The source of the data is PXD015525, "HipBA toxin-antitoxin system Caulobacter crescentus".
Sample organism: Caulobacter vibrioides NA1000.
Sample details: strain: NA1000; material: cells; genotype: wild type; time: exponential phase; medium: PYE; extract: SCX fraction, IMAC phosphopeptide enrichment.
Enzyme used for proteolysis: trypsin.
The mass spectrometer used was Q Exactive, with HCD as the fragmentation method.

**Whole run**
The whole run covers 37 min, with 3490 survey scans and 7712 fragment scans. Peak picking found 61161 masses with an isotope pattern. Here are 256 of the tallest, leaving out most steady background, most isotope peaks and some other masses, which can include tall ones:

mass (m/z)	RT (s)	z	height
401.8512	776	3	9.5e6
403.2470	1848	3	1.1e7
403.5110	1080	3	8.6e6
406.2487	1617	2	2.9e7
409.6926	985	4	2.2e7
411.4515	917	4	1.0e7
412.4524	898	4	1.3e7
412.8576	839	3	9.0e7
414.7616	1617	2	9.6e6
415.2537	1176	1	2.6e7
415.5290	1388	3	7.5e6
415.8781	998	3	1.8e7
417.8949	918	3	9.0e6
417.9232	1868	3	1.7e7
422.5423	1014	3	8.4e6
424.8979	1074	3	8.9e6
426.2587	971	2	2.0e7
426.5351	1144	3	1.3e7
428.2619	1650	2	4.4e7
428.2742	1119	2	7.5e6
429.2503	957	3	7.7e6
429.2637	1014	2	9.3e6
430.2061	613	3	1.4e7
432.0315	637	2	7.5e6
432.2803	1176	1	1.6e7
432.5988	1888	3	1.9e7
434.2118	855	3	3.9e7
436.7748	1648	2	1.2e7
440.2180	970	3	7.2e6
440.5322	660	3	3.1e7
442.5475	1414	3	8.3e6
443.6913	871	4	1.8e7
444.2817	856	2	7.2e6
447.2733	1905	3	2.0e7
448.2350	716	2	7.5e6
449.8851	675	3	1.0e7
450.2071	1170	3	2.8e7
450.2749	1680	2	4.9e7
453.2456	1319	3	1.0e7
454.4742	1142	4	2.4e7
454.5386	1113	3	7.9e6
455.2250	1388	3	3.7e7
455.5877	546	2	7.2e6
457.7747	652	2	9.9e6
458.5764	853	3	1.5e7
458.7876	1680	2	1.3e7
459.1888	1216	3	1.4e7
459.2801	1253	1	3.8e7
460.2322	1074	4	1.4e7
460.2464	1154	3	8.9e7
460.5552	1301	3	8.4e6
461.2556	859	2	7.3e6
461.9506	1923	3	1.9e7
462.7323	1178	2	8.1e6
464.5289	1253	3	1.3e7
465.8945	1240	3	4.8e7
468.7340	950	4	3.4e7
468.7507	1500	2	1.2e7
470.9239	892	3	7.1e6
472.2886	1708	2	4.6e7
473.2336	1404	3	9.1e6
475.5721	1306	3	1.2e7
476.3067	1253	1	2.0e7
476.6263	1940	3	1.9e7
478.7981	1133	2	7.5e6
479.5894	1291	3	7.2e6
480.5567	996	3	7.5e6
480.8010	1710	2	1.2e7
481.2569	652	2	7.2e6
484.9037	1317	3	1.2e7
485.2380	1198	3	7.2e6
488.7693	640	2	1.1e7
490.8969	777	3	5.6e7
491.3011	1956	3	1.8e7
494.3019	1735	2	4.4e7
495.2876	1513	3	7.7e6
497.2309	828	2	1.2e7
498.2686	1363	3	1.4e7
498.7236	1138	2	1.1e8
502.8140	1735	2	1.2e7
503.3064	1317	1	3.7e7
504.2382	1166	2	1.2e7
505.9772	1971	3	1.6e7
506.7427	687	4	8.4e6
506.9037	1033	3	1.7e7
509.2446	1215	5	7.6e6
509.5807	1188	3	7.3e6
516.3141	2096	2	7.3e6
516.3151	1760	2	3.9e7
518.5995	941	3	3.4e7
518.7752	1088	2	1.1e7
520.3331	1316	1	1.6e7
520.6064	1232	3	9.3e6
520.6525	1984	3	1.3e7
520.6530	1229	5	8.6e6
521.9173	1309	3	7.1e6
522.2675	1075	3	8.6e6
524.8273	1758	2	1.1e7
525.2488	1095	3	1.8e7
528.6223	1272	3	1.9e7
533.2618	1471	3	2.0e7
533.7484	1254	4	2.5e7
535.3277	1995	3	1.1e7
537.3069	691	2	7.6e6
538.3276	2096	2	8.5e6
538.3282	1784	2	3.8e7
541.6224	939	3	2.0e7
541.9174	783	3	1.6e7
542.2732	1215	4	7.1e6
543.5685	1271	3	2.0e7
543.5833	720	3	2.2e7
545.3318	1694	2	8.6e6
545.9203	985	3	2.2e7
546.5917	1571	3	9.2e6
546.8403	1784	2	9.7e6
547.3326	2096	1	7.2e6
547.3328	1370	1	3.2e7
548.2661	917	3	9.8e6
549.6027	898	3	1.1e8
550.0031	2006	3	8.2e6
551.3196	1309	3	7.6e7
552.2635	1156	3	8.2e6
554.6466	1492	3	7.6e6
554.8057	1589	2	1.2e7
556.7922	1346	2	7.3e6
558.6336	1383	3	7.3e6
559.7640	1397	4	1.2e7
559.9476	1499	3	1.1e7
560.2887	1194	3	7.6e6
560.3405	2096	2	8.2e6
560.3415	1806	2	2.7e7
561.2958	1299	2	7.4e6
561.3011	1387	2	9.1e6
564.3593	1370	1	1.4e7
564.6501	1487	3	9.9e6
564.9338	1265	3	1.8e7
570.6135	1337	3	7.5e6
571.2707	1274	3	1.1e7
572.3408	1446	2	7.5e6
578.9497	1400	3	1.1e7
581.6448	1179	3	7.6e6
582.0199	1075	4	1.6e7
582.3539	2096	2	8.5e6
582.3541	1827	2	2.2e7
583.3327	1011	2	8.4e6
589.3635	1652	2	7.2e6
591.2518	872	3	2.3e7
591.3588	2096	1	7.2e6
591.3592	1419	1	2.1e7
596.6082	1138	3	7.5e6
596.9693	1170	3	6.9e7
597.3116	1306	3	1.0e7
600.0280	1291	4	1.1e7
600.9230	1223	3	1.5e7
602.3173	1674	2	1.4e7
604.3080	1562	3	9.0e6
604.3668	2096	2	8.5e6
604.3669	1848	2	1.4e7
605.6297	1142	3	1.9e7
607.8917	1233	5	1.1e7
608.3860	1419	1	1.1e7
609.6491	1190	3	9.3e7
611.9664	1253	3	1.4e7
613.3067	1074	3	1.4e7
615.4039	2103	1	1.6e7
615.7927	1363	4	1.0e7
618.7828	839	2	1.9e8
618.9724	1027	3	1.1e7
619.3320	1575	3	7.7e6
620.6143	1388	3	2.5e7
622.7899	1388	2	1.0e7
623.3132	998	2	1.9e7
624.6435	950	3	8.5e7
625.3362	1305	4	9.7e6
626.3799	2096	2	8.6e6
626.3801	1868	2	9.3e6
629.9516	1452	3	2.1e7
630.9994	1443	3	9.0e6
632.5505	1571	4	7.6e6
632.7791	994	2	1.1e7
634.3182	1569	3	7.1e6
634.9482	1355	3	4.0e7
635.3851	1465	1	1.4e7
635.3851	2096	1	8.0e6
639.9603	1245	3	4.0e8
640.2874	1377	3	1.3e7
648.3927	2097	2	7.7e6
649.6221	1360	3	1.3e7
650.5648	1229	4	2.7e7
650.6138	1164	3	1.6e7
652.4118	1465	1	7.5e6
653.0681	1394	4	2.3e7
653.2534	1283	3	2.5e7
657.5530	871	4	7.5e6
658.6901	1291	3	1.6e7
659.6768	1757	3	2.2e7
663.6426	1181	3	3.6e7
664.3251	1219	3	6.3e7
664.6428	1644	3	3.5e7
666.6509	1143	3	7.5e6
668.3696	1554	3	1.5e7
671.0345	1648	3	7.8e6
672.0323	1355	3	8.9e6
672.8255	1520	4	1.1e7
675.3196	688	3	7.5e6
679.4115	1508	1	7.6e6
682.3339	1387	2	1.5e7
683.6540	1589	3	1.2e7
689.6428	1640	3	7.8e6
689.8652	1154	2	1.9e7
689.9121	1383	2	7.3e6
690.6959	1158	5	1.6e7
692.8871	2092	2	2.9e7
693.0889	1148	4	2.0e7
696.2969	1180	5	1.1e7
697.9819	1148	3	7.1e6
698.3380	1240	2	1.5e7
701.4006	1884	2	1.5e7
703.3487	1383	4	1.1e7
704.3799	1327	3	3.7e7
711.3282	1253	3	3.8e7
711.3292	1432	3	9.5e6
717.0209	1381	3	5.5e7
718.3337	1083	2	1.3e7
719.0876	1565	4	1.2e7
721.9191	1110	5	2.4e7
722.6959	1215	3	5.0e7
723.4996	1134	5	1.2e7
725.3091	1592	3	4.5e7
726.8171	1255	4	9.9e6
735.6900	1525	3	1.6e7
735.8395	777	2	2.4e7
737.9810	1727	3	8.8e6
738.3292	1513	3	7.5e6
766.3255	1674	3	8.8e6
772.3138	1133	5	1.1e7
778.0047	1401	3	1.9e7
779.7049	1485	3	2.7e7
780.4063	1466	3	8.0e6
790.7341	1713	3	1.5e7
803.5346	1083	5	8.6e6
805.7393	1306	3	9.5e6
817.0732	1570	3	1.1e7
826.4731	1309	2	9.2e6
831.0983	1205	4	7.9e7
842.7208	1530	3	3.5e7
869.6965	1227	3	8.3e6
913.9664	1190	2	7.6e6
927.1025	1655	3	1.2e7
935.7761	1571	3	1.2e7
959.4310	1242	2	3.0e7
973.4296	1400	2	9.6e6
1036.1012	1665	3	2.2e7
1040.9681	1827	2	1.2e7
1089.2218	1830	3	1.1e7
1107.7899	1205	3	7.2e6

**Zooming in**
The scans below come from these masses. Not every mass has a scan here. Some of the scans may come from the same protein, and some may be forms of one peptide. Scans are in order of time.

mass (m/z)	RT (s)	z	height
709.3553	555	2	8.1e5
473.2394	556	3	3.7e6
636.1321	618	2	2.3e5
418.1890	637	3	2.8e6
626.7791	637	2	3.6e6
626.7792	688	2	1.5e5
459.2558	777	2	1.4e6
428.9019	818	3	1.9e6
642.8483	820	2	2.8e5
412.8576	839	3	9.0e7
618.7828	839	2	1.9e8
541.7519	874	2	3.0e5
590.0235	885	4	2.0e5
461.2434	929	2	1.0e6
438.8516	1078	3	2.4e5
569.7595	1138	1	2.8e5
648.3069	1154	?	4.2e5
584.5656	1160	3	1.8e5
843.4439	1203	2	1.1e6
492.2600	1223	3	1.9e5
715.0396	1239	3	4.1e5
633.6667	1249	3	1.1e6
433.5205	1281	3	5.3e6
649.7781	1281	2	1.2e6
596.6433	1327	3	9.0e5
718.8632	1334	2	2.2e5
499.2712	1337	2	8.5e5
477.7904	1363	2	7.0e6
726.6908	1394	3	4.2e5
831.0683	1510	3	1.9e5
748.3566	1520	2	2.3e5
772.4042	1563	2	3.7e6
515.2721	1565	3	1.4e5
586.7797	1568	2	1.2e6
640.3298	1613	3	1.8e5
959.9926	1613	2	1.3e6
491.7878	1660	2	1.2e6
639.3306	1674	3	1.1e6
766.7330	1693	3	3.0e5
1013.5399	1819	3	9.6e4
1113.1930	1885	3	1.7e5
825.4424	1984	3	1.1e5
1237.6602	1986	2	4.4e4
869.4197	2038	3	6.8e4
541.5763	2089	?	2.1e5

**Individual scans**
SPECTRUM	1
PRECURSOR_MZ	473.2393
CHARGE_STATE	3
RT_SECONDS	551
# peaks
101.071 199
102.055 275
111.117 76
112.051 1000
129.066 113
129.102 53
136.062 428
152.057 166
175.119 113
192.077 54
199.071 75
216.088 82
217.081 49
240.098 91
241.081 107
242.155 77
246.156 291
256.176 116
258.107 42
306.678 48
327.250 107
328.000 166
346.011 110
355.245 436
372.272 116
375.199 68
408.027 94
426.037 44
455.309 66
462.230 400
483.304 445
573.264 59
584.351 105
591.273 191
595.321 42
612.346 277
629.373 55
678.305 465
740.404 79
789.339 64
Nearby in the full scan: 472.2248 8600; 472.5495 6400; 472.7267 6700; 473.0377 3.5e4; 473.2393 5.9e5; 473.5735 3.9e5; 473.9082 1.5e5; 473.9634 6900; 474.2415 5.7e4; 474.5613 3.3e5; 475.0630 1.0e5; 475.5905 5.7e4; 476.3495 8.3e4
Shortlist:
  RVVQEQSESEAR (99%)
Assignments: y6+ = 678.305; b4+ = 483.304; b3+ = 355.245; y4+ = 462.230; y2+ = 246.156; b5+ = 612.346; E immonium = 102.055; Q immonium = 101.071; y5+ = 591.273; b2+ = 256.176; y1+ = 175.119; a3+ = 327.250; a5+ = 584.351; internal QE-H2O = 240.098; b6+ = 740.404; b4++ = 242.155; internal SE-H2O = 199.071; y3+ = 375.199; a4+ = 455.309; y7-NH3+ = 789.339; y5-H2O+ = 573.264; internal SE = 217.081; b5++ = 306.678; b5-NH3+ = 595.321; internal QE = 258.107

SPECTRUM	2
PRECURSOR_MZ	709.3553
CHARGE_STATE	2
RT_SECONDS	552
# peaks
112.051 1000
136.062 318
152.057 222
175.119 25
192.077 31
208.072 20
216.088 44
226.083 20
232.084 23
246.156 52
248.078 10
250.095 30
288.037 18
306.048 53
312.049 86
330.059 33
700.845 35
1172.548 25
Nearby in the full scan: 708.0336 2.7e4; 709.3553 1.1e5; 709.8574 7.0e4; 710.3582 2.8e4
Shortlist:
  RVVQEQSESEAR (60%)
Assignments: y2+ = 246.156; p-NH3++ = 700.845; b10+ = 1172.548; y1+ = 175.119

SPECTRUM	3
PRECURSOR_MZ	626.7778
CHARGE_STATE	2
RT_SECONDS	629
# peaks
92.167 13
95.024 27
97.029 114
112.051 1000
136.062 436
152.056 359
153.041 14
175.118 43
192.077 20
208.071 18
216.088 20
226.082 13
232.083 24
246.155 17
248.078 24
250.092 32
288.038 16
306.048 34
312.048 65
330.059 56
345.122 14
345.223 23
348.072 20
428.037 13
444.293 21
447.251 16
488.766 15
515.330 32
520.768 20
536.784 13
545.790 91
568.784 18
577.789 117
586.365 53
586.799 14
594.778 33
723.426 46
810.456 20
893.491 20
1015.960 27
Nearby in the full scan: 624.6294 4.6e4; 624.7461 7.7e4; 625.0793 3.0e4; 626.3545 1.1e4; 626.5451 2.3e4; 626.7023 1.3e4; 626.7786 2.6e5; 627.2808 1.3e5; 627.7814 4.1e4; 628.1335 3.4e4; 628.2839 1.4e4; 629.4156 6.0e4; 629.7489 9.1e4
Shortlist:
  GGM(ox)T(ph)SHAAVVAR (85%)
Assignments: p-H3PO4++ = 577.789; y6+ = 586.365; y7+ = 723.426; y1+ = 175.118; p-CH4SO++ = 594.778; y5+ = 515.330; y3+ = 345.223; y4+ = 444.293; y9-H3PO4+ = 893.491; y8+ = 810.456; y10-H3PO4++ = 520.768; y2+ = 246.155; y9-H3PO4++ = 447.251; b4-H3PO4+ = 345.122

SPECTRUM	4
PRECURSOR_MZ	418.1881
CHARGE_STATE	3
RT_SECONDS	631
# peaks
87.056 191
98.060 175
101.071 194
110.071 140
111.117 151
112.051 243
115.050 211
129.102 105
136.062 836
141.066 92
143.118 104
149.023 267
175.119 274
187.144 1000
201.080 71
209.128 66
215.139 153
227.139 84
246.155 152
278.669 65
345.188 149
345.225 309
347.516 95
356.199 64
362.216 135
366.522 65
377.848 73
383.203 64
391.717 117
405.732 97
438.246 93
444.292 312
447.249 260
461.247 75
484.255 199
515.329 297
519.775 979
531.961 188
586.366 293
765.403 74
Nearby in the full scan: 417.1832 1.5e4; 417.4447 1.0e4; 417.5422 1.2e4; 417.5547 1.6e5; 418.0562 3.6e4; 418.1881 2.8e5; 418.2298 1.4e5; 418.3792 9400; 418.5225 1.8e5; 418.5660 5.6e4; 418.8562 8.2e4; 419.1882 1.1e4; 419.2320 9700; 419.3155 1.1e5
Same neutral mass as scan 3, in a different charge state and at about the same time. The peaks in common include scan 3's y1+, y2+, y3+, y4+, y5+ and y6+.
Shortlist:
  GGM(ox)T(ph)SHAAVVAR (90%)
  GGM(ox)TS(ph)HAAVVAR (10%)
Too few site-determining ions to place the modification firmly.
Assignments for the first candidate: y4+ = 444.292; y3+ = 345.225; y5+ = 515.329; y6+ = 586.366; y1+ = 175.119; y9-H3PO4++ = 447.249; b2+ = 115.050; a2+ = 87.056; y2+ = 246.155; H immonium = 110.071; y7++ = 362.216; y8++ = 405.732

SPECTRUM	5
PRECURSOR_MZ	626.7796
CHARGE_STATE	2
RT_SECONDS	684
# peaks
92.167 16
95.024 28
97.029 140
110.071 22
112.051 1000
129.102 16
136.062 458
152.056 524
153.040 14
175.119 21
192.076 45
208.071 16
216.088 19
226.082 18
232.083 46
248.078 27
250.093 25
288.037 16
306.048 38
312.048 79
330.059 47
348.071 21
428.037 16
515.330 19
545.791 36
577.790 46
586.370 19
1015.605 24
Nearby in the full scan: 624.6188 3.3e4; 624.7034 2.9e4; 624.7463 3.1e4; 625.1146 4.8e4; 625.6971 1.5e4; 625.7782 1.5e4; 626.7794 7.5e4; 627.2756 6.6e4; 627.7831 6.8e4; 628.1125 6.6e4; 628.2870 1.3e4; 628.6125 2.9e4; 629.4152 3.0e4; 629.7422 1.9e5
Shortlist:
  GGM(ox)TS(ph)HAAVVAR (40%)
  GGM(ox)T(ph)SHAAVVAR (30%)
Too few site-determining ions to place the modification firmly.
Assignments for the first candidate: p-H3PO4++ = 577.790; H immonium = 110.071; y1+ = 175.119; y6+ = 586.370; y5+ = 515.330

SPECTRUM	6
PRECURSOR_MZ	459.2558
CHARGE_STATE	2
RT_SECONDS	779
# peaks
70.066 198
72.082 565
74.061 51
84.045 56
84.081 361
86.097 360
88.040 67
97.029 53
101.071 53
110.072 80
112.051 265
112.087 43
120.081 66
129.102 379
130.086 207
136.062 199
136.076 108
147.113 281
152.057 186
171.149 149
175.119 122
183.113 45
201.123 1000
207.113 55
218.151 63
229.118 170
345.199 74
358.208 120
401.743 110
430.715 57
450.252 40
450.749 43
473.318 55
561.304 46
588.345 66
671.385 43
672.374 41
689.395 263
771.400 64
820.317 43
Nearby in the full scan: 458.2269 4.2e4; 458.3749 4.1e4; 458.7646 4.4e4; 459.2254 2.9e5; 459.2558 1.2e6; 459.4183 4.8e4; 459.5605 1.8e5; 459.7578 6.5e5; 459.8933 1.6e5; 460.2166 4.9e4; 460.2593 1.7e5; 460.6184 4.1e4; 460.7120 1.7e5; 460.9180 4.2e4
Shortlist:
  DLTDRVAK (99%)
Assignments: a2+ = 201.123; V immonium = 72.082; y1-H2O+ = 129.102; K-NH3 immonium = 84.081; L/I immonium = 86.097; y1+ = 147.113; y6+ = 689.395; y1-NH3+ = 130.086; b2+ = 229.118; y7++ = 401.743; y6++ = 345.199; a1+ = 88.040; y5+ = 588.345; b7+ = 771.400; y2+ = 218.151; y4+ = 473.318; T immonium = 74.061; R-NH3 immonium = 112.087; y6-H2O+ = 671.385; y6-NH3+ = 672.374; p-H2O++ = 450.252

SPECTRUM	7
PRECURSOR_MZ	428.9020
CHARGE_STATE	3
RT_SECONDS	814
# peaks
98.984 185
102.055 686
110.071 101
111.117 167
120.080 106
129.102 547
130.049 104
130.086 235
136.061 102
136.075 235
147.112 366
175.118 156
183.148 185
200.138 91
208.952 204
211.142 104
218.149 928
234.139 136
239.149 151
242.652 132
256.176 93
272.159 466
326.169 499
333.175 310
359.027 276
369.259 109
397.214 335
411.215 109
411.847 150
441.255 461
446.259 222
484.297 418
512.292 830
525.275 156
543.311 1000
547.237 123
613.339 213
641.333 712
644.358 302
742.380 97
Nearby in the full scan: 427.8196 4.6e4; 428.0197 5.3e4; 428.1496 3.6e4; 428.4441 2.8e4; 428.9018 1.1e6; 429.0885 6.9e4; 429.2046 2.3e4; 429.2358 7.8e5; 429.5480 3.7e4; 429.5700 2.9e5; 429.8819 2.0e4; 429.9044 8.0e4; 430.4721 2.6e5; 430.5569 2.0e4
Shortlist:
  VRANAETPLDAK (99%)
Assignments: y5+ = 543.311; y2+ = 218.149; b5+ = 512.292; b6+ = 641.333; E immonium = 102.055; y1-H2O+ = 129.102; internal PLD = 326.169; y5++ = 272.159; b4+ = 441.255; a5+ = 484.297; y1+ = 147.112; y3+ = 333.175; y6+ = 644.358; y1-NH3+ = 130.086; y4+ = 446.259; a6+ = 613.339; internal PL-CO = 183.148; b10-H2O++ = 525.275; b2-NH3+ = 239.149; b8-H2O++ = 411.215; b2-NH3++ = 120.080; internal PL = 211.142; b7+ = 742.380; b2+ = 256.176; y2-H2O+ = 200.138

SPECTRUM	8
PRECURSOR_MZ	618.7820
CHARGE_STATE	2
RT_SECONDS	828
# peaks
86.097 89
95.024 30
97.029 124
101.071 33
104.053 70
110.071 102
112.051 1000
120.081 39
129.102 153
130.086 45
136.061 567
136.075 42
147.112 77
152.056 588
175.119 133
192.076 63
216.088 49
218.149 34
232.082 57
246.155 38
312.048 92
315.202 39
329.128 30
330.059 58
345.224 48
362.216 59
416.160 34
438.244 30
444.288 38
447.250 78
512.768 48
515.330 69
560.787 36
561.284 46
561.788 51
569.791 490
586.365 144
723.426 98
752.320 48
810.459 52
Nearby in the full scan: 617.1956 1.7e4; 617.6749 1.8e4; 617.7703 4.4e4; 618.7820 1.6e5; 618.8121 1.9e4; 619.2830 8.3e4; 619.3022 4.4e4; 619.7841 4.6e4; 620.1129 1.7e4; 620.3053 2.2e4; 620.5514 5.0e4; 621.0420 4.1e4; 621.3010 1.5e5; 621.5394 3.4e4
Against scan 3, the neutral mass is about 15.99 Da lighter. The peaks in common include scan 3's y1+, y2+, y3+, y4+, y5+, y6+, y7+ and y8+.
Shortlist:
  GGMT(ph)SHAAVVAR (98%)
Assignments: p-H3PO4++ = 569.791; y6+ = 586.365; y1+ = 175.119; H immonium = 110.071; y7+ = 723.426; y9-H3PO4++ = 447.250; M immonium = 104.053; y5+ = 515.330; y7++ = 362.216; y8+ = 810.459; y3+ = 345.224; y10-H3PO4++ = 512.768; y2+ = 246.155; y4+ = 444.288; b5-H3PO4+ = 416.160; b4-H3PO4+ = 329.128

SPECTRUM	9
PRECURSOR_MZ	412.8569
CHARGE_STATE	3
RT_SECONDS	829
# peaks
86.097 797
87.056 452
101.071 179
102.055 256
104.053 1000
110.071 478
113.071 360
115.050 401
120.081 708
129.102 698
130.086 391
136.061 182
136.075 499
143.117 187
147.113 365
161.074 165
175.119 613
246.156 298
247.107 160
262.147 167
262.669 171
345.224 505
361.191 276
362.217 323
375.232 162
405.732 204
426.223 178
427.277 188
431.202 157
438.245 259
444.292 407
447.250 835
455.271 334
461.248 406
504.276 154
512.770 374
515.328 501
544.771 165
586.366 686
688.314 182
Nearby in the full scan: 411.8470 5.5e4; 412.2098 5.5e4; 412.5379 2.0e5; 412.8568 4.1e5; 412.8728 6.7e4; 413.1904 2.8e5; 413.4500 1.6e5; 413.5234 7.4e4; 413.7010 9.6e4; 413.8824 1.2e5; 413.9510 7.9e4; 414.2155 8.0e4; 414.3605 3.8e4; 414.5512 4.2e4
The same neutral mass as scan 8, at another charge and at about the same time. Recurring here: that scan's y1+, y2+, y3+, y4+, y5+, y6+ and y7++.
Shortlist:
  GGMT(ph)SHAAVVAR (85%)
  GGMTS(ph)HAAVVAR (10%)
Too few site-determining ions to place the modification firmly.
Assignments for the first candidate: M immonium = 104.053; y9-H3PO4++ = 447.250; y6+ = 586.366; y1+ = 175.119; y3+ = 345.224; y5+ = 515.328; H immonium = 110.071; a2+ = 87.056; y4+ = 444.292; b2+ = 115.050; y10-H3PO4++ = 512.770; y7++ = 362.217; y2+ = 246.156; y8++ = 405.732

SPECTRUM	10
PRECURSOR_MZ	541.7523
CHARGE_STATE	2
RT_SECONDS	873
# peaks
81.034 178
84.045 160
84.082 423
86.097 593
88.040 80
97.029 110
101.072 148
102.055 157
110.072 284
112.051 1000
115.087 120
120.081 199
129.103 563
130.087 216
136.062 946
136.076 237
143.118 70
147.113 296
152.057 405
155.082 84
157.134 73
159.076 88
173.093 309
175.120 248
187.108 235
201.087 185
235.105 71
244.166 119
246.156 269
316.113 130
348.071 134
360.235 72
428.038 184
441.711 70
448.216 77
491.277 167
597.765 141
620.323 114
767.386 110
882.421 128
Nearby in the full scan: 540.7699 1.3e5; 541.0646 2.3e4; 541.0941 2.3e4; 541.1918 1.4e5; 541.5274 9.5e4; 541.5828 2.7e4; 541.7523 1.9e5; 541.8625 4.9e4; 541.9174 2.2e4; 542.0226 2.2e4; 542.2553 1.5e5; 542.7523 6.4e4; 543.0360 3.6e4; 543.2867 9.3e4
Shortlist:
  AEDFEGMRK (99%)
Assignments: y1-H2O+ = 129.103; K-NH3 immonium = 84.082; a2+ = 173.093; y1+ = 147.113; y1-NH3+ = 130.087; F immonium = 120.081; b2+ = 201.087; y4+ = 491.277; E-H2O immonium = 84.045; E immonium = 102.055; b3+ = 316.113; y7+ = 882.421; y5+ = 620.323; y6+ = 767.386; D immonium = 88.040; y7++ = 441.711

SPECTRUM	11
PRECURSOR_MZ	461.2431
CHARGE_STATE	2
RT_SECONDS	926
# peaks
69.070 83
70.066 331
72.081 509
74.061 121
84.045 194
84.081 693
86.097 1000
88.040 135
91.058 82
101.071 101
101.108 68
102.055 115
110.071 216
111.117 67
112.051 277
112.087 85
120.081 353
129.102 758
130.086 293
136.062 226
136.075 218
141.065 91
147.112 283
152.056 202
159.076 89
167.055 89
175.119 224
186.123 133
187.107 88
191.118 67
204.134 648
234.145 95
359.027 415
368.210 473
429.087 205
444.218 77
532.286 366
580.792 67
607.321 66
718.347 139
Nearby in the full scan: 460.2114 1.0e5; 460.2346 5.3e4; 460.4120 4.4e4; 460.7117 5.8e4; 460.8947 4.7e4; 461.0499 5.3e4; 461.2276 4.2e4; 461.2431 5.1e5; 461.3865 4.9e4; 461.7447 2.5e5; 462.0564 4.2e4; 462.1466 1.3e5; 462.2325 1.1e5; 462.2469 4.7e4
Shortlist:
  ADIRFDGK (90%)
Assignments: L/I immonium = 86.097; y1-H2O+ = 129.102; K-NH3 immonium = 84.081; y2+ = 204.134; y6++ = 368.210; internal DIRF = 532.286; F immonium = 120.081; y1-NH3+ = 130.086; y1+ = 147.112; b6+ = 718.347; D immonium = 88.040; y2-H2O+ = 186.123; a2+ = 159.076; y2-NH3+ = 187.107; R-NH3 immonium = 112.087; K immonium = 101.108

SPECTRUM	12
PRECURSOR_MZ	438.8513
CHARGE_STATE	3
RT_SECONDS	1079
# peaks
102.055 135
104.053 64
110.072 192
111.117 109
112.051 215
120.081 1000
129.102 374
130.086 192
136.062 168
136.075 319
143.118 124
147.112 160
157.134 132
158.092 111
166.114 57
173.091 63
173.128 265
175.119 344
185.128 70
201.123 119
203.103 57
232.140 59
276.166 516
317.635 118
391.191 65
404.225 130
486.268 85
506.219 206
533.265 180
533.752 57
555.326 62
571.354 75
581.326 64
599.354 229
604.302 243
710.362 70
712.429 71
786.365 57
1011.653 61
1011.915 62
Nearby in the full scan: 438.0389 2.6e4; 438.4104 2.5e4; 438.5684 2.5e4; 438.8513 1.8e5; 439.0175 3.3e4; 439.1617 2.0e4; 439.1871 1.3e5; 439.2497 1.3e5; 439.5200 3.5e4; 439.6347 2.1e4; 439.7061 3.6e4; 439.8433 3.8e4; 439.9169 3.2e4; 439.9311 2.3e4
Shortlist:
  TEHM(ox)FFDDTR (90%)
Assignments: F immonium = 120.081; y2+ = 276.166; y1+ = 175.119; y4+ = 506.219; H immonium = 110.072; E immonium = 102.055; y1-NH3+ = 158.092; y3+ = 391.191; M immonium = 104.053; a2+ = 203.103
Probably co-isolated: ERVTLLAEQTR/3 at m/z 439.25, with y3+ = 404.225; b4+ = 486.268; y4+ = 533.265; b5+ = 599.354; y5+ = 604.302

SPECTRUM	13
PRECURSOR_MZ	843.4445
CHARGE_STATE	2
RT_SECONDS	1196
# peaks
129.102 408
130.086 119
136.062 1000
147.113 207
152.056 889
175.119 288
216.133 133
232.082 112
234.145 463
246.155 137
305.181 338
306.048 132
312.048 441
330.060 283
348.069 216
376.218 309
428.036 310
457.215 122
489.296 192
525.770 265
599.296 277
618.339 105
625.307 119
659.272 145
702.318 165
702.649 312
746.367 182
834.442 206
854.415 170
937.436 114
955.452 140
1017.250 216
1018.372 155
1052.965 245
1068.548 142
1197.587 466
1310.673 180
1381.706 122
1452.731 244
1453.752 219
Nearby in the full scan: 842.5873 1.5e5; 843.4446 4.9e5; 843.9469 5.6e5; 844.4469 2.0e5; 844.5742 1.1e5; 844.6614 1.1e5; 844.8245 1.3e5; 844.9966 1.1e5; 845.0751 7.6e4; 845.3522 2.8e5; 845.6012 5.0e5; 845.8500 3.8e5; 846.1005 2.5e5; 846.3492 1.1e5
Shortlist:
  (fo)-TGRNPATGATIEIAASK (50%)
  T(fo)GRNPATGATIEIAASK (10%)
Too few site-determining ions to place the modification firmly.
Assignments for the first candidate: b12+ = 1197.587; y2+ = 234.145; y1-H2O+ = 129.102; y3+ = 305.181; y4+ = 376.218; b12++ = 599.296; b11-H2O++ = 525.770; b15+ = 1452.731; y1+ = 147.113; p-H2O++ = 834.442; y5+ = 489.296; b13+ = 1310.673; b9+ = 854.415; b11+ = 1068.548; b10+ = 955.452; y2-H2O+ = 216.133; b14+ = 1381.706; b4+ = 457.215; b6+ = 625.307; y1-NH3+ = 130.086; b10-H2O+ = 937.436; y6+ = 618.339

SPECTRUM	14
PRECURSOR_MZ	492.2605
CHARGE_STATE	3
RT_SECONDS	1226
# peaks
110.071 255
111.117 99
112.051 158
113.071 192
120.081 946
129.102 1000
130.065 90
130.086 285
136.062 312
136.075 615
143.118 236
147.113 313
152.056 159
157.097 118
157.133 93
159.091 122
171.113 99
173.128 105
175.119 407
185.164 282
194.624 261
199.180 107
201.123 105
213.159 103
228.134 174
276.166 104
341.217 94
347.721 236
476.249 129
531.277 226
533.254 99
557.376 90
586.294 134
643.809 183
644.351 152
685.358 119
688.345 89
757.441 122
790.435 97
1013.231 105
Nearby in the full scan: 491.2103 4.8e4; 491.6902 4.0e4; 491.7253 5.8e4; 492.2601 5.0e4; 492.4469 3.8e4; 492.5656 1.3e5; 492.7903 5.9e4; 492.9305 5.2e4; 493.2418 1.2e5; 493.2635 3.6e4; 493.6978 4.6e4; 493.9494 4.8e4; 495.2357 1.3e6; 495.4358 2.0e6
Shortlist:
  VLNDGWTAVTRDK (75%)
Assignments: y1-H2O+ = 129.102; y1+ = 147.113; y1-NH3+ = 130.086; a2+ = 185.164; W immonium = 159.091; b2+ = 213.159; y7+ = 790.435; y12++ = 688.345

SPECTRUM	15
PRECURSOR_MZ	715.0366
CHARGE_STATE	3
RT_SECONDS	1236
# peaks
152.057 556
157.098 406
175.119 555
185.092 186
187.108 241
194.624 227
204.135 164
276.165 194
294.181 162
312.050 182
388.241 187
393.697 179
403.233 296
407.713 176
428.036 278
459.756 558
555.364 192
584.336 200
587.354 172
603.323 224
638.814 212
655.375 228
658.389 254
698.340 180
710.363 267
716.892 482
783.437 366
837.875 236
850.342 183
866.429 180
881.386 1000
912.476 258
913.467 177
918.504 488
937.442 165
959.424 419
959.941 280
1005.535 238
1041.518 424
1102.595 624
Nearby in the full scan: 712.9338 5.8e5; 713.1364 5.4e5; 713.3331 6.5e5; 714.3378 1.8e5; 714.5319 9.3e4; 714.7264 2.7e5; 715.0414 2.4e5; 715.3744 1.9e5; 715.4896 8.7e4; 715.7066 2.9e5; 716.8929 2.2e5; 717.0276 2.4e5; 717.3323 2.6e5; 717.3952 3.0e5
Shortlist:
  KLEAAAAQEEPSPYAAIAQGK (99%)
Assignments: y11+ = 1102.595; y9++ = 459.756; y9+ = 918.504; b10+ = 1041.518; b8+ = 783.437; y4+ = 403.233; b9+ = 912.476; y7+ = 658.389; y2-NH3+ = 187.108; y10+ = 1005.535; b7+ = 655.375; b6+ = 584.336; y6+ = 587.354; y2+ = 204.135; y6++ = 294.181

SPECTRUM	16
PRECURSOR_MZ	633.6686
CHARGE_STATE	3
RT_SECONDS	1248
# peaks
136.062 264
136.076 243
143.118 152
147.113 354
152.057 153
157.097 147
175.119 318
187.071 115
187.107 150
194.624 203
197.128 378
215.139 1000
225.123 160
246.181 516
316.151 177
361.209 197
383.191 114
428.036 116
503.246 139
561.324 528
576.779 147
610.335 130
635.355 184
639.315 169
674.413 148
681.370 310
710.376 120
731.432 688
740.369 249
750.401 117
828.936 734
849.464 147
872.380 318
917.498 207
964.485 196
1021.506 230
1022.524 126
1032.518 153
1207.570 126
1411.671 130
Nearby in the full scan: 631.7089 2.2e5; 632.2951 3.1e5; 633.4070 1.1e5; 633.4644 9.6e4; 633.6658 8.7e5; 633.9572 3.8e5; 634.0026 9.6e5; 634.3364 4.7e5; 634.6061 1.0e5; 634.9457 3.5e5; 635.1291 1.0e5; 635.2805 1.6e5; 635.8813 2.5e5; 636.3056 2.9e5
Shortlist:
  EIGTARAPADGEGLSIDVK (99%)
Assignments: a2+ = 215.139; y17++ = 828.936; y7+ = 731.432; y5+ = 561.324; y2+ = 246.181; y1+ = 147.113; b7-H2O+ = 681.370; b11-H2O+ = 1021.506; y9+ = 917.498; y3+ = 361.209; b10-H2O+ = 964.485; internal SID = 316.151; b2-H2O+ = 225.123; y10+ = 1032.518; y6+ = 674.413; b9-H2O+ = 849.464; b6-H2O+ = 610.335; b13-H2O+ = 1207.570; internal AD = 187.071; b4-H2O+ = 383.191

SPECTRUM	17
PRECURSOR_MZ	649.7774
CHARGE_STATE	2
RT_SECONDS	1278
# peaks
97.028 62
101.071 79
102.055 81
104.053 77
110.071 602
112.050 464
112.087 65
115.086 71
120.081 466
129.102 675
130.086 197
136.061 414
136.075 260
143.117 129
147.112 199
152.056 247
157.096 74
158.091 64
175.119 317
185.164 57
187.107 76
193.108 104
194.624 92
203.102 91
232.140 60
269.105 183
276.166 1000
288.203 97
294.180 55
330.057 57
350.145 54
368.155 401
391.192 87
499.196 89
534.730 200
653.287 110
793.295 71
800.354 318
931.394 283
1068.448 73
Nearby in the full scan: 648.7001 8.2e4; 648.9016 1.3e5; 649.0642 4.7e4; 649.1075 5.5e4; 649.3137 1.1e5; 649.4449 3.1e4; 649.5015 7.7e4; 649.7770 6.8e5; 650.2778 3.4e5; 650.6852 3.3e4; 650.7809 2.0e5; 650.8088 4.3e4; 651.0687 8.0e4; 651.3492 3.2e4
Compared with scan 12, the neutral mass is about 15.99 Da lighter. The peaks in common include scan 12's y1+, y2+ and y3+.
Shortlist:
  TEHMFFDDTR (99%)
Assignments: y2+ = 276.166; H immonium = 110.071; F immonium = 120.081; b3+ = 368.155; y6+ = 800.354; y1+ = 175.119; y7+ = 931.394; y8++ = 534.730; internal HM = 269.105; y5+ = 653.287; a2+ = 203.102; b4+ = 499.196; y3+ = 391.192; E immonium = 102.055; M immonium = 104.053; y8+ = 1068.448; R-NH3 immonium = 112.087; y1-NH3+ = 158.091; b3-H2O+ = 350.145

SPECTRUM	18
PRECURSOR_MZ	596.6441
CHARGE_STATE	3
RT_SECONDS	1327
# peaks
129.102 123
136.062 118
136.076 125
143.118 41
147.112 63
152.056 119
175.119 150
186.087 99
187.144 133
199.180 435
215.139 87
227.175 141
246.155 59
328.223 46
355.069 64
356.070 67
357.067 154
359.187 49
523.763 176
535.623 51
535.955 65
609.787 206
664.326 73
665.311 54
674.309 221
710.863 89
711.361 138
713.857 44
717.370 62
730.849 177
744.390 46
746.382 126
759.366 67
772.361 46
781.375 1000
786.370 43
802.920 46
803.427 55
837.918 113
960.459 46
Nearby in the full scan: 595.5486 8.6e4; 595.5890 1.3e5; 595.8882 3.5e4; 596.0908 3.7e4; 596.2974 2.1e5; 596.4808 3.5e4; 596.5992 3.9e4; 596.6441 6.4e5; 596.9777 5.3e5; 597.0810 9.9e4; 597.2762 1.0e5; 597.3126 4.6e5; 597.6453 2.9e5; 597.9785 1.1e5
Shortlist:
  IITLEGDLTDEQRER (99%)
Assignments: y13++ = 781.375; a2+ = 199.180; y11++ = 674.309; y10++ = 609.787; y12++ = 730.849; y8++ = 523.763; y1+ = 175.119; b2+ = 227.175; internal IT-CO = 187.144; y14++ = 837.918; internal IT = 215.139; y5+ = 717.370; y11-H2O++ = 665.311; y5++ = 359.187; b3+ = 328.223

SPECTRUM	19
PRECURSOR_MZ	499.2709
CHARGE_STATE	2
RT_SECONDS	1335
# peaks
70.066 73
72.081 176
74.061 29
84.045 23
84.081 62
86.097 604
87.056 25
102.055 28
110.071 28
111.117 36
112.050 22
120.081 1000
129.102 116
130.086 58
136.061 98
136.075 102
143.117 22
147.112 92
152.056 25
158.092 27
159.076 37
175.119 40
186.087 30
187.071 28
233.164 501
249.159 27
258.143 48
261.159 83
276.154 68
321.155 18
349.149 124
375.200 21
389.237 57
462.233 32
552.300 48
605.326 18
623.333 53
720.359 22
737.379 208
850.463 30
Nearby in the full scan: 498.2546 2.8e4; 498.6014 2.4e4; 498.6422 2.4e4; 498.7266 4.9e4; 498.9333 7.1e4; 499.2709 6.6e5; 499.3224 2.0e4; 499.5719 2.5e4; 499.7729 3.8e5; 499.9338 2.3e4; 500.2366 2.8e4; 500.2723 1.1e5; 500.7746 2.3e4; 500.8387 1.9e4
Shortlist:
  FLNAYIEK (99%)
Assignments: F immonium = 120.081; L/I immonium = 86.097; a2+ = 233.164; y6+ = 737.379; internal NAY = 349.149; y1-H2O+ = 129.102; Y immonium = 136.075; y1+ = 147.112; b2+ = 261.159; y2+ = 276.154; K-NH3 immonium = 84.081; y1-NH3+ = 130.086; y3+ = 389.237; y5+ = 623.333; y4+ = 552.300; y2-H2O+ = 258.143; internal LNAY = 462.233; y7+ = 850.463; internal NA = 186.087; E immonium = 102.055; internal NA-CO = 158.092; N immonium = 87.056; E-H2O immonium = 84.045; y6-NH3+ = 720.359; b3+ = 375.200; y5-H2O+ = 605.326

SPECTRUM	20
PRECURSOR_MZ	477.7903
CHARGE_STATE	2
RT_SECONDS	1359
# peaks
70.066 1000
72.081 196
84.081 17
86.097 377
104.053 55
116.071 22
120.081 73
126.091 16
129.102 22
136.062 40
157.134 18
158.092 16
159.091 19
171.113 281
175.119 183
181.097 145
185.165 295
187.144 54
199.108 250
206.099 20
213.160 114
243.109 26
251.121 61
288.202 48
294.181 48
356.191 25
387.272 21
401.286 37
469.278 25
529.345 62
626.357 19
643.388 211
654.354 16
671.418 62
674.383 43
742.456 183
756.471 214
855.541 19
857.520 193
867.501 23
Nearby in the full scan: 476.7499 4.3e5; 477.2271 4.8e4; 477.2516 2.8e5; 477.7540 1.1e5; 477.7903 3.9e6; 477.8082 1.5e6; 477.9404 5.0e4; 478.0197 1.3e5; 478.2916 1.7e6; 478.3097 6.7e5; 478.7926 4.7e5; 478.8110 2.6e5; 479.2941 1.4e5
Shortlist:
  PTINQLIR (99%)
Assignments: P immonium = 70.066; L/I immonium = 86.097; a2+ = 171.113; b2+ = 199.108; y6+ = 756.471; y5+ = 643.388; y7+ = 857.520; y1+ = 175.119; b2-H2O+ = 181.097; y4+ = 529.345; b3-H2O+ = 294.181; y2+ = 288.202; y3+ = 401.286; internal NQ = 243.109; p-NH3++ = 469.278; internal INQ = 356.191; y5-NH3+ = 626.357; y1-NH3+ = 158.092
Probably co-isolated: VLAGNILVR/2 at m/z 477.81, with b2+ = 213.160; y3+ = 387.272; y6+ = 671.418; y7+ = 742.456; y8+ = 855.541

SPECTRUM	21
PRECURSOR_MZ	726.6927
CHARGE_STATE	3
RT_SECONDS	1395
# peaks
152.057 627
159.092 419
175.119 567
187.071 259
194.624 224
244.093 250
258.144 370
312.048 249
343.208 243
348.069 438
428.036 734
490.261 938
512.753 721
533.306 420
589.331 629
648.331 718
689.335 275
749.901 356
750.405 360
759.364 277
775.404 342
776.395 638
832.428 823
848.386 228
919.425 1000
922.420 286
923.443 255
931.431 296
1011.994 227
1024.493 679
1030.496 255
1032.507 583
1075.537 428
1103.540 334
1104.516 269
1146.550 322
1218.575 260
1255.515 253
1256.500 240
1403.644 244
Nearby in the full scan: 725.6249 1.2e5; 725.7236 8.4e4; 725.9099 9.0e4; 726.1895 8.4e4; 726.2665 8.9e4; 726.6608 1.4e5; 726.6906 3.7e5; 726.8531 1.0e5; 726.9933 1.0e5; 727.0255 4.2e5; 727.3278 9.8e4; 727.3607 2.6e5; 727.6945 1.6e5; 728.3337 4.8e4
Shortlist:
  ADLDRYNALADQGWVSQQK (99%)
Assignments: b8+ = 919.425; y4+ = 490.261; y7+ = 832.428; y5+ = 589.331; b9+ = 1032.507; W immonium = 159.092; y2-NH3+ = 258.144; y6+ = 775.404; b10+ = 1103.540; y10+ = 1146.550; y16-NH3++ = 931.431; b11+ = 1218.575; b2+ = 187.071; internal DQ = 244.093; b13+ = 1403.644; b7+ = 848.386

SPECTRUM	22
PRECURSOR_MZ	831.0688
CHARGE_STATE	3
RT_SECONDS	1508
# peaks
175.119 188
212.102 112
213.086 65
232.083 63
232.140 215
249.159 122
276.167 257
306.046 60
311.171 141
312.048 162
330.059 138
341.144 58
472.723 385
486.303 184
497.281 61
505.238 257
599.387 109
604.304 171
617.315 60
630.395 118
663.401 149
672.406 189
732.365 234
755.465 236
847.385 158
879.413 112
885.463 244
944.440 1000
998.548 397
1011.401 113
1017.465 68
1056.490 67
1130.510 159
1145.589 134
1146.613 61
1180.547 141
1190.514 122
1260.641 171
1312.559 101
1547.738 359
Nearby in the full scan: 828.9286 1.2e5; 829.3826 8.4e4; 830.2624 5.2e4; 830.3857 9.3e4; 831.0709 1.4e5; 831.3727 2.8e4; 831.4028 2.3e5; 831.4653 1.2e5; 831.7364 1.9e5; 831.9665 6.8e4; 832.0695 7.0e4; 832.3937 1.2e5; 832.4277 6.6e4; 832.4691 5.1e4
Shortlist:
  TSGAARPMLIFDTGEPDGAVSADGR (90%)
Assignments: y10+ = 944.440; b10+ = 998.548; y10++ = 472.723; b15+ = 1547.738; y5+ = 505.238; b9+ = 885.463; y8+ = 732.365; y2+ = 232.140; y1+ = 175.119; b12+ = 1260.641; y6+ = 604.304; y12+ = 1130.510; y9+ = 847.385; internal PD = 213.086; internal PDGA = 341.144

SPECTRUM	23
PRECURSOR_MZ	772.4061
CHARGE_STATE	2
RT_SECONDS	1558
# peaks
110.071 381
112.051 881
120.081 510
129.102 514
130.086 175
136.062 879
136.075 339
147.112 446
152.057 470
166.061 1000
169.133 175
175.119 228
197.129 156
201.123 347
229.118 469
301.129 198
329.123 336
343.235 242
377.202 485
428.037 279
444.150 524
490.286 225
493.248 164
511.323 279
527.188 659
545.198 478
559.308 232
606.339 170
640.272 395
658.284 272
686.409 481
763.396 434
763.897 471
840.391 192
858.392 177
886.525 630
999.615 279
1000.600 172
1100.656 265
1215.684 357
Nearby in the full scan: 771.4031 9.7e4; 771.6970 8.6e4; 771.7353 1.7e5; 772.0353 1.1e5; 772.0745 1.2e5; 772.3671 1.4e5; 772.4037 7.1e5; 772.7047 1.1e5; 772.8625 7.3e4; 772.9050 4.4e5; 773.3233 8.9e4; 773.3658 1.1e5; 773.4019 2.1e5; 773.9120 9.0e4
Shortlist:
  (fo)-HYDTILSPVITEK (90%)
Assignments: b1+ = 166.061; b4-H2O+ = 527.188; y8+ = 886.525; b3+ = 444.150; y1-H2O+ = 129.102; y3+ = 377.202; y6+ = 686.409; b4+ = 545.198; p-NH3++ = 763.897; y1+ = 147.112; p-H2O++ = 763.396; b5-H2O+ = 640.272; H immonium = 110.071; y11+ = 1215.684; internal LS = 201.123; Y immonium = 136.075; b2+ = 329.123; y9+ = 999.615; b5+ = 658.284; y10+ = 1100.656; y4+ = 490.286; a2+ = 301.129; b7-H2O+ = 840.391; b7+ = 858.392; internal PV-CO = 169.133; y1-NH3+ = 130.086; internal PV = 197.129

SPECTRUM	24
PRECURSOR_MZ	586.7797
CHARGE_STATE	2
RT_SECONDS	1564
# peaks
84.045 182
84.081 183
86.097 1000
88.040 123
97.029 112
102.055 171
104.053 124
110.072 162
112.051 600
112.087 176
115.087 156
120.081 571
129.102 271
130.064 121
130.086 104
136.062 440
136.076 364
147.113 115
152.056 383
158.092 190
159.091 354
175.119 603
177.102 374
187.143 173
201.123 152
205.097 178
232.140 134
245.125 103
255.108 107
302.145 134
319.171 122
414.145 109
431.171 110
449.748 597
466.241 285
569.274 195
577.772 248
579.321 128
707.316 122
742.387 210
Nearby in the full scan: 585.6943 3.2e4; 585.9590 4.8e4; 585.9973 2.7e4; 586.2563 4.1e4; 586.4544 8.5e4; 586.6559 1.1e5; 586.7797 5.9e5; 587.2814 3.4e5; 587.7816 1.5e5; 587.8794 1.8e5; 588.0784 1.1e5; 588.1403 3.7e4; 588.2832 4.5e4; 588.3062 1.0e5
Shortlist:
  KPT(ph)RSGFGSR (40%)
  KPTRS(ph)GFGSR (15%)
Too few site-determining ions to place the modification firmly.
Assignments for the first candidate: y1+ = 175.119; F immonium = 120.081; y4+ = 466.241; p-H2O++ = 577.772; y1-NH3+ = 158.092; K-NH3 immonium = 84.081; R-NH3 immonium = 112.087; y3-NH3+ = 302.145; y3+ = 319.171; b6+ = 707.316; y2-NH3+ = 245.125

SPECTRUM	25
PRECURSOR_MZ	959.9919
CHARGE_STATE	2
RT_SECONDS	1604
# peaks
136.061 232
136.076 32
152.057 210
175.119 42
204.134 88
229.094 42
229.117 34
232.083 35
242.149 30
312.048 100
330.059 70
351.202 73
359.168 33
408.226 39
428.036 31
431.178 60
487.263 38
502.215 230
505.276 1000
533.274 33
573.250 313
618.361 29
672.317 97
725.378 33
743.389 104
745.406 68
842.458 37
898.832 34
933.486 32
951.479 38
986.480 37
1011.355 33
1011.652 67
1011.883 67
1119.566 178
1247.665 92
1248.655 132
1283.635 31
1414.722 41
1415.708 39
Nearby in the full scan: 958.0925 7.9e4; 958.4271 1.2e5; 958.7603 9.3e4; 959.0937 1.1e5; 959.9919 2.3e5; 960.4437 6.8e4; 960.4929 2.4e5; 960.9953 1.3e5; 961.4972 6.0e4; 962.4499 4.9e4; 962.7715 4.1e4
Shortlist:
  (fo)-SISDAAVKGEEVSIPGFGK (90%)
Assignments: y5+ = 505.276; b6+ = 573.250; b5+ = 502.215; y11+ = 1119.566; b7+ = 672.317; y12+ = 1247.665; y2+ = 204.134; y3+ = 351.202; b4+ = 431.178; b14+ = 1414.722; y4+ = 408.226; p-NH3++ = 951.479; b10+ = 986.480; b2+ = 229.117; internal PGFG = 359.168; internal AAV = 242.149; y6+ = 618.361

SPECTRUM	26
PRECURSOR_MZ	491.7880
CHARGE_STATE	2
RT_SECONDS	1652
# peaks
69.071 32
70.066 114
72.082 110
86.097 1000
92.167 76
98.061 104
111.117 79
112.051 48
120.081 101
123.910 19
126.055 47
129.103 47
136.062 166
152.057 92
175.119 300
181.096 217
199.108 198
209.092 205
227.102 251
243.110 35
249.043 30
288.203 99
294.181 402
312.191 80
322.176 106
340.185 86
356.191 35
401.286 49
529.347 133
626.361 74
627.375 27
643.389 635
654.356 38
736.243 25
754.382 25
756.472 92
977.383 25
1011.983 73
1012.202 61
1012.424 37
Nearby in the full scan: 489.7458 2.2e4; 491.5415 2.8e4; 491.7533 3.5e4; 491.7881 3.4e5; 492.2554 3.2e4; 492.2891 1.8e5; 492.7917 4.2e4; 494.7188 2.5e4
Compared with scan 20, this peptide measures about 28.00 Da heavier. Shared peaks include that scan's y1+, y2+, y3+, y4+, y5+ and y6+. Shifted by that mass: scan 20's b2+ to 227.102.
Shortlist:
  (fo)-PTINQLIR (85%)
Assignments: L/I immonium = 86.097; y5+ = 643.389; y1+ = 175.119; b2+ = 227.102; b2-H2O+ = 209.092; a2+ = 199.108; y4+ = 529.347; P immonium = 70.066; b3-H2O+ = 322.176; a1+ = 98.061; y2+ = 288.203; y6+ = 756.472; b3+ = 340.185; a3+ = 312.191; y5-NH3+ = 626.361; y3+ = 401.286; b1+ = 126.055; internal NQ = 243.110; internal INQ = 356.191

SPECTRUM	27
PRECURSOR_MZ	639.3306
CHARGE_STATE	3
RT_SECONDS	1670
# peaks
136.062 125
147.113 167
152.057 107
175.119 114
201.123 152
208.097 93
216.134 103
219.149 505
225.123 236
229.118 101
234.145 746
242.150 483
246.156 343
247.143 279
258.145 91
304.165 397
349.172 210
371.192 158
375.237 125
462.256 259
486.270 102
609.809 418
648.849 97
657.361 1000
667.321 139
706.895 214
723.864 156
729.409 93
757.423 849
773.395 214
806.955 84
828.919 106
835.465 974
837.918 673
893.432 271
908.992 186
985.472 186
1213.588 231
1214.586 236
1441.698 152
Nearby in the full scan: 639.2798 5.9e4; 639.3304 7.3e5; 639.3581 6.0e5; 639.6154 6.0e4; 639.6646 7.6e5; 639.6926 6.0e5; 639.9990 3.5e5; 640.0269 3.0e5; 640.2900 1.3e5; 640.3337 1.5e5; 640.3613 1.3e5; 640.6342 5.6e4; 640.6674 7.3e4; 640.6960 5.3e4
Shortlist:
  LQEVIDARDLWDIDSK (99%)
Assignments: y2+ = 234.145; y14++ = 837.918; b2+ = 242.150; y10++ = 609.809; y15-NH3++ = 893.432; y4+ = 462.256; b2-NH3+ = 225.123; y13++ = 773.395; y3+ = 349.172; y1+ = 147.113; b3+ = 371.192; y12++ = 723.864; y11++ = 667.321; y14-H2O++ = 828.919; y2-H2O+ = 216.134

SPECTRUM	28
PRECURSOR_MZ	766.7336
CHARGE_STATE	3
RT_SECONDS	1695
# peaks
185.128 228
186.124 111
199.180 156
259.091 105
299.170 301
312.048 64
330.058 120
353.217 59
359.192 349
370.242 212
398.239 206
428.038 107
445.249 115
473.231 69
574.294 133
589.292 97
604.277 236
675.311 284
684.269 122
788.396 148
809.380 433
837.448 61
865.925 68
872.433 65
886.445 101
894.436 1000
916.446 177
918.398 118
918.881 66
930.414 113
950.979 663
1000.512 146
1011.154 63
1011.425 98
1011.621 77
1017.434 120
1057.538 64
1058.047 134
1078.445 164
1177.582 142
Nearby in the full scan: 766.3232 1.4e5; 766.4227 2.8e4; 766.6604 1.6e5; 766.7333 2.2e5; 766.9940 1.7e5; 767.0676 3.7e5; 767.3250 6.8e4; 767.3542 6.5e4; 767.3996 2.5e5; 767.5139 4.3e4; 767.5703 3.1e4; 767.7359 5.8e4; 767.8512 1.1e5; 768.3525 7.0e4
Shortlist:
  LANVLGLPFRDADNEVEAAAGR (90%)
Assignments: y17++ = 894.436; y18++ = 950.979; y15++ = 809.380; b3+ = 299.170; b2+ = 185.128; a4+ = 370.242; b4+ = 398.239; y9+ = 916.446; y19++ = 1000.512; y20++ isotope = 1058.047; y6+ = 574.294; y5+ = 445.249; y16++ = 865.925; y20++ = 1057.538

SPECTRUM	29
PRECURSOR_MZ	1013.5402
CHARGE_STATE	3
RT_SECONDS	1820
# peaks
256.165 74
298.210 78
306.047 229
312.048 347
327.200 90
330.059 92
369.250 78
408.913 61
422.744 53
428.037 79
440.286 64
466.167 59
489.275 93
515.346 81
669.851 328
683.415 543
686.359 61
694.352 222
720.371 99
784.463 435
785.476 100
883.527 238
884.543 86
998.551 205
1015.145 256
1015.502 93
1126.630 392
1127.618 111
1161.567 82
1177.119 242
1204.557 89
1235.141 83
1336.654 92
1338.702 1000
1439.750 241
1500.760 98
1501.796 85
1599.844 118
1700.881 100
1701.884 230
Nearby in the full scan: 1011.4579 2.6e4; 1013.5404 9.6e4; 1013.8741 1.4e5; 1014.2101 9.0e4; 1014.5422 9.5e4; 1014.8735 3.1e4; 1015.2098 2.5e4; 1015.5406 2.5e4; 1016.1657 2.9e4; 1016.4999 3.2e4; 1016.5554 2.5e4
Shortlist:
  LALAAMDPTARFEIVTPDGADVTPGAVLAR (90%)
Assignments: y14+ = 1338.702; y7+ = 683.415; y8+ = 784.463; y12+ = 1126.630; y14++ = 669.851; y23++ = 1177.119; y15+ = 1439.750; y9+ = 883.527; b13++ = 694.352; y10+ = 998.551; b15+ = 1599.844; b16+ = 1700.881; y15++ = 720.371; b14+ = 1500.760; internal ALAA = 327.200; b4+ = 369.250; b3+ = 298.210; internal ALA = 256.165; b5+ = 440.286; b7+ = 686.359

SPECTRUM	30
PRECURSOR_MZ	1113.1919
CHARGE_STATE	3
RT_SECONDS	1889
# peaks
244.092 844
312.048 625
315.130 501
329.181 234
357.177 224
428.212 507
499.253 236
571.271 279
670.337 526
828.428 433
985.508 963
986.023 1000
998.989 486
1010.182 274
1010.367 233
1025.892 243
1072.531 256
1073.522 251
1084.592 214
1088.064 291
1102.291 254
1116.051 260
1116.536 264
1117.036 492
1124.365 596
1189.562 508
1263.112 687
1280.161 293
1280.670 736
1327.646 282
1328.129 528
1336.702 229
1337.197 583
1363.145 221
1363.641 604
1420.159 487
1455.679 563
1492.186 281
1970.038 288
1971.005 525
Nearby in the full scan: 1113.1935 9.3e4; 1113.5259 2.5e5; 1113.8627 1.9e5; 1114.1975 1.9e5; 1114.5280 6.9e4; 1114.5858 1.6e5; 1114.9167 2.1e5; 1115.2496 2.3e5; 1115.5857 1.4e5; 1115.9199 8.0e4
Shortlist:
  AGDLAANAEFFSFGTNDLTQTTFGISRDDAGK (90%)
Assignments: b3+ = 244.092; y23++ = 1263.112; y25++ isotope = 1363.641; y27++ = 1455.679; y22++ = 1189.562; b5+ = 428.212; internal NAE = 315.130; y26++ = 1420.159; y19++ = 998.989; y24++ = 1327.646; y21++ = 1116.051; y20++ = 1072.531; b6+ = 499.253; a4+ = 329.181; b4+ = 357.177; y25++ = 1363.145

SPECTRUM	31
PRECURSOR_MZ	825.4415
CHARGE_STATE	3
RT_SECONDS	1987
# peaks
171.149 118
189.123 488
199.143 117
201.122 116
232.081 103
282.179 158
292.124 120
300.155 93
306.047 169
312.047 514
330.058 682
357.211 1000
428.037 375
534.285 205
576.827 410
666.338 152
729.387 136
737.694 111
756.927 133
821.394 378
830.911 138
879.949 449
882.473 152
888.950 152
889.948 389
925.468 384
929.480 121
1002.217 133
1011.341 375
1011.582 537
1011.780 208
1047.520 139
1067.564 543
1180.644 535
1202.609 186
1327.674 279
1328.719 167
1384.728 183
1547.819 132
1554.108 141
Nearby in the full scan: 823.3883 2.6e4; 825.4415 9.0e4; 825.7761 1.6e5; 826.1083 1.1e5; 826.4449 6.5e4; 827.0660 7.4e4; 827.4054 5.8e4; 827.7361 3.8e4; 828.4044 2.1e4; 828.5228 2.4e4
Shortlist:
  VVFLHTGGAQGLFGYQTVLEPALG (90%)
Assignments: y4+ = 357.211; b11+ = 1067.564; b12+ = 1180.644; y2+ = 189.123; b17-H2O++ = 879.949; b11++ = 534.285; b14+ = 1384.728; internal PAL = 282.179; b9+ = 882.473; b17++ = 888.950; b15+ = 1547.819; b18-H2O++ = 929.480; a2+ = 171.149; b2+ = 199.143

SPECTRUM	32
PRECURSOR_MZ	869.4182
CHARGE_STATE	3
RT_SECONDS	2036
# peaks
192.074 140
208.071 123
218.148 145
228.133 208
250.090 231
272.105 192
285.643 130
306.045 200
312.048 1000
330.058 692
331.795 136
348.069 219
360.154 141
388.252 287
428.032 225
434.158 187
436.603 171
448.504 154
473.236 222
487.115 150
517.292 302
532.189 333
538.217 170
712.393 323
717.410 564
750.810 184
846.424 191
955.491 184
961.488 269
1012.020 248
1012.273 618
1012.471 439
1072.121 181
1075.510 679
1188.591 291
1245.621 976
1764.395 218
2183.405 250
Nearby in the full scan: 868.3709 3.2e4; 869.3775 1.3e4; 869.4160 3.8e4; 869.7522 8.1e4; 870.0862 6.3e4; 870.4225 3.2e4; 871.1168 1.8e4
Shortlist:
  ASMPGMMDTVLNLGLNDETVEGLAK (90%)
Assignments: y12+ = 1245.621; y10+ = 1075.510; y7+ = 717.410; internal PGMMD = 532.189; y5+ = 517.292; y11+ = 1188.591; y4+ = 388.252; y9+ = 961.488; b3-H2O+ = 272.105; y2+ = 218.148

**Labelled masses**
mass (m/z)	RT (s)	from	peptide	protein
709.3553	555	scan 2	RVVQEQSESEAR (uncertain)	ettA, if the peptide is right
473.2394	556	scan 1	RVVQEQSESEAR	ettA
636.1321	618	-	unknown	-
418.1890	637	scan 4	GGM(ox)T(ph)SHAAVVAR (site uncertain)	Pyruvate, phosphate dikinase (A0A0H3C7L8)
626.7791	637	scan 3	GGM(ox)T(ph)SHAAVVAR	Pyruvate, phosphate dikinase (A0A0H3C7L8)
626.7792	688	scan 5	GGM(ox)TS(ph)HAAVVAR (only a guess)	Pyruvate, phosphate dikinase (A0A0H3C7L8), if the peptide is right
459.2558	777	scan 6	DLTDRVAK	Pyruvate, phosphate dikinase (A0A0H3C7L8)
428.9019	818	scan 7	VRANAETPLDAK	Pyruvate, phosphate dikinase (A0A0H3C7L8)
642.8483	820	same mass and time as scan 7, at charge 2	VRANAETPLDAK	Pyruvate, phosphate dikinase (A0A0H3C7L8)
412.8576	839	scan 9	GGMT(ph)SHAAVVAR (site uncertain)	Pyruvate, phosphate dikinase (A0A0H3C7L8)
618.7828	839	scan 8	GGMT(ph)SHAAVVAR	Pyruvate, phosphate dikinase (A0A0H3C7L8)
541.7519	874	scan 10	AEDFEGMRK	map
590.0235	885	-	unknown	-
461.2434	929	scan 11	ADIRFDGK	Short-chain alcohol dehydrogenase (A0A0H3C9R0)
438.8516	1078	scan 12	TEHM(ox)FFDDTR	Pyruvate, phosphate dikinase (A0A0H3C7L8)
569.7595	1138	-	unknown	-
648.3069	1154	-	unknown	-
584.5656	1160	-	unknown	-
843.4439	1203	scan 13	(fo)-TGRNPATGATIEIAASK (uncertain)	DNA-binding protein HU (A0A0H3CAE3), if the peptide is right
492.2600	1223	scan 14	VLNDGWTAVTRDK (uncertain)	map, if the peptide is right
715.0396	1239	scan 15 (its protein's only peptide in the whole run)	KLEAAAAQEEPSPYAAIAQGK	Multidrug resistance efflux pump (A0A0H3CA08) (rests on one peptide)
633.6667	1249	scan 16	EIGTARAPADGEGLSIDVK	mreB
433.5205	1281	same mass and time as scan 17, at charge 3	TEHMFFDDTR	Pyruvate, phosphate dikinase (A0A0H3C7L8)
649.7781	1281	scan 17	TEHMFFDDTR	Pyruvate, phosphate dikinase (A0A0H3C7L8)
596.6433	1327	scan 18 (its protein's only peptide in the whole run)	IITLEGDLTDEQRER	OsmC-related redox protein (A0A0H3CDX4) (rests on one peptide)
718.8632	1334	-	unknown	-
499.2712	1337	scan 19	FLNAYIEK	Pyruvate, phosphate dikinase (A0A0H3C7L8)
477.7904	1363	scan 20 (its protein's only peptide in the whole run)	PTINQLIR	rpsL (rests on one peptide)
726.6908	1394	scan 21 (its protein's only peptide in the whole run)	ADLDRYNALADQGWVSQQK	Multidrug resistance protein A, efflux pump (A0A0H3CCL9) (rests on one peptide)
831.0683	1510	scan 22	TSGAARPMLIFDTGEPDGAVSADGR	cobQ
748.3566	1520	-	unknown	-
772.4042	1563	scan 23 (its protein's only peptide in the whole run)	(fo)-HYDTILSPVITEK	rplW (rests on one peptide)
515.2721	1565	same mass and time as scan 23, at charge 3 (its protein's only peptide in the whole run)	(fo)-HYDTILSPVITEK	rplW (rests on one peptide)
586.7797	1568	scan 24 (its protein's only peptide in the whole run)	KPT(ph)RSGFGSR (only a guess)	histidine kinase (A0A290MI74), if the peptide is right (rests on one peptide)
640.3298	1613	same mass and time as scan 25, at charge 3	(fo)-SISDAAVKGEEVSIPGFGK	DNA-binding protein HU (A0A0H3CAE3)
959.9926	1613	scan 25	(fo)-SISDAAVKGEEVSIPGFGK	DNA-binding protein HU (A0A0H3CAE3)
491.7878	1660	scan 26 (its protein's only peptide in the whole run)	(fo)-PTINQLIR	rpsL (rests on one peptide)
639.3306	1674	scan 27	LQEVIDARDLWDIDSK	ettA
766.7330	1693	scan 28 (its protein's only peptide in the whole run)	LANVLGLPFRDADNEVEAAAGR	aroK (rests on one peptide)
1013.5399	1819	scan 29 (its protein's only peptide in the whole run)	LALAAMDPTARFEIVTPDGADVTPGAVLAR	Probable nicotinate-nucleotide pyrophosphorylase [carboxylating] (A0A0H3CB69) (rests on one peptide)
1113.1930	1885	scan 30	AGDLAANAEFFSFGTNDLTQTTFGISRDDAGK	Pyruvate, phosphate dikinase (A0A0H3C7L8)
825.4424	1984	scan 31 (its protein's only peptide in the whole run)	VVFLHTGGAQGLFGYQTVLEPALG	D-cysteine desulfhydrase (A0A0H3CB47) (rests on one peptide)
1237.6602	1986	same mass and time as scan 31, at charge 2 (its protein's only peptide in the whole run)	VVFLHTGGAQGLFGYQTVLEPALG	D-cysteine desulfhydrase (A0A0H3CB47) (rests on one peptide)
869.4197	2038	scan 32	ASMPGMMDTVLNLGLNDETVEGLAK	Pyruvate, phosphate dikinase (A0A0H3C7L8)
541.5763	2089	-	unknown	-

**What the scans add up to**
- Scans 1 and 27: 2 peptides of Energy-dependent translational throttle protein EttA (ettA, A0A0H3CA59). These scans cover residues 126-141 and 252-263 of its 555 residues. Scan 2 may belong here too.
- Scans 3, 4, 6, 7, 8, 9, 12, 17, 19, 30 and 32: 7 peptides of Pyruvate, phosphate dikinase (CCNA_01538, A0A0H3C7L8). These scans cover residues 108-132, 470-481, 556-567, 582-591, 739-746 and 773-812 of its 896 residues. Scan 5 may belong here too.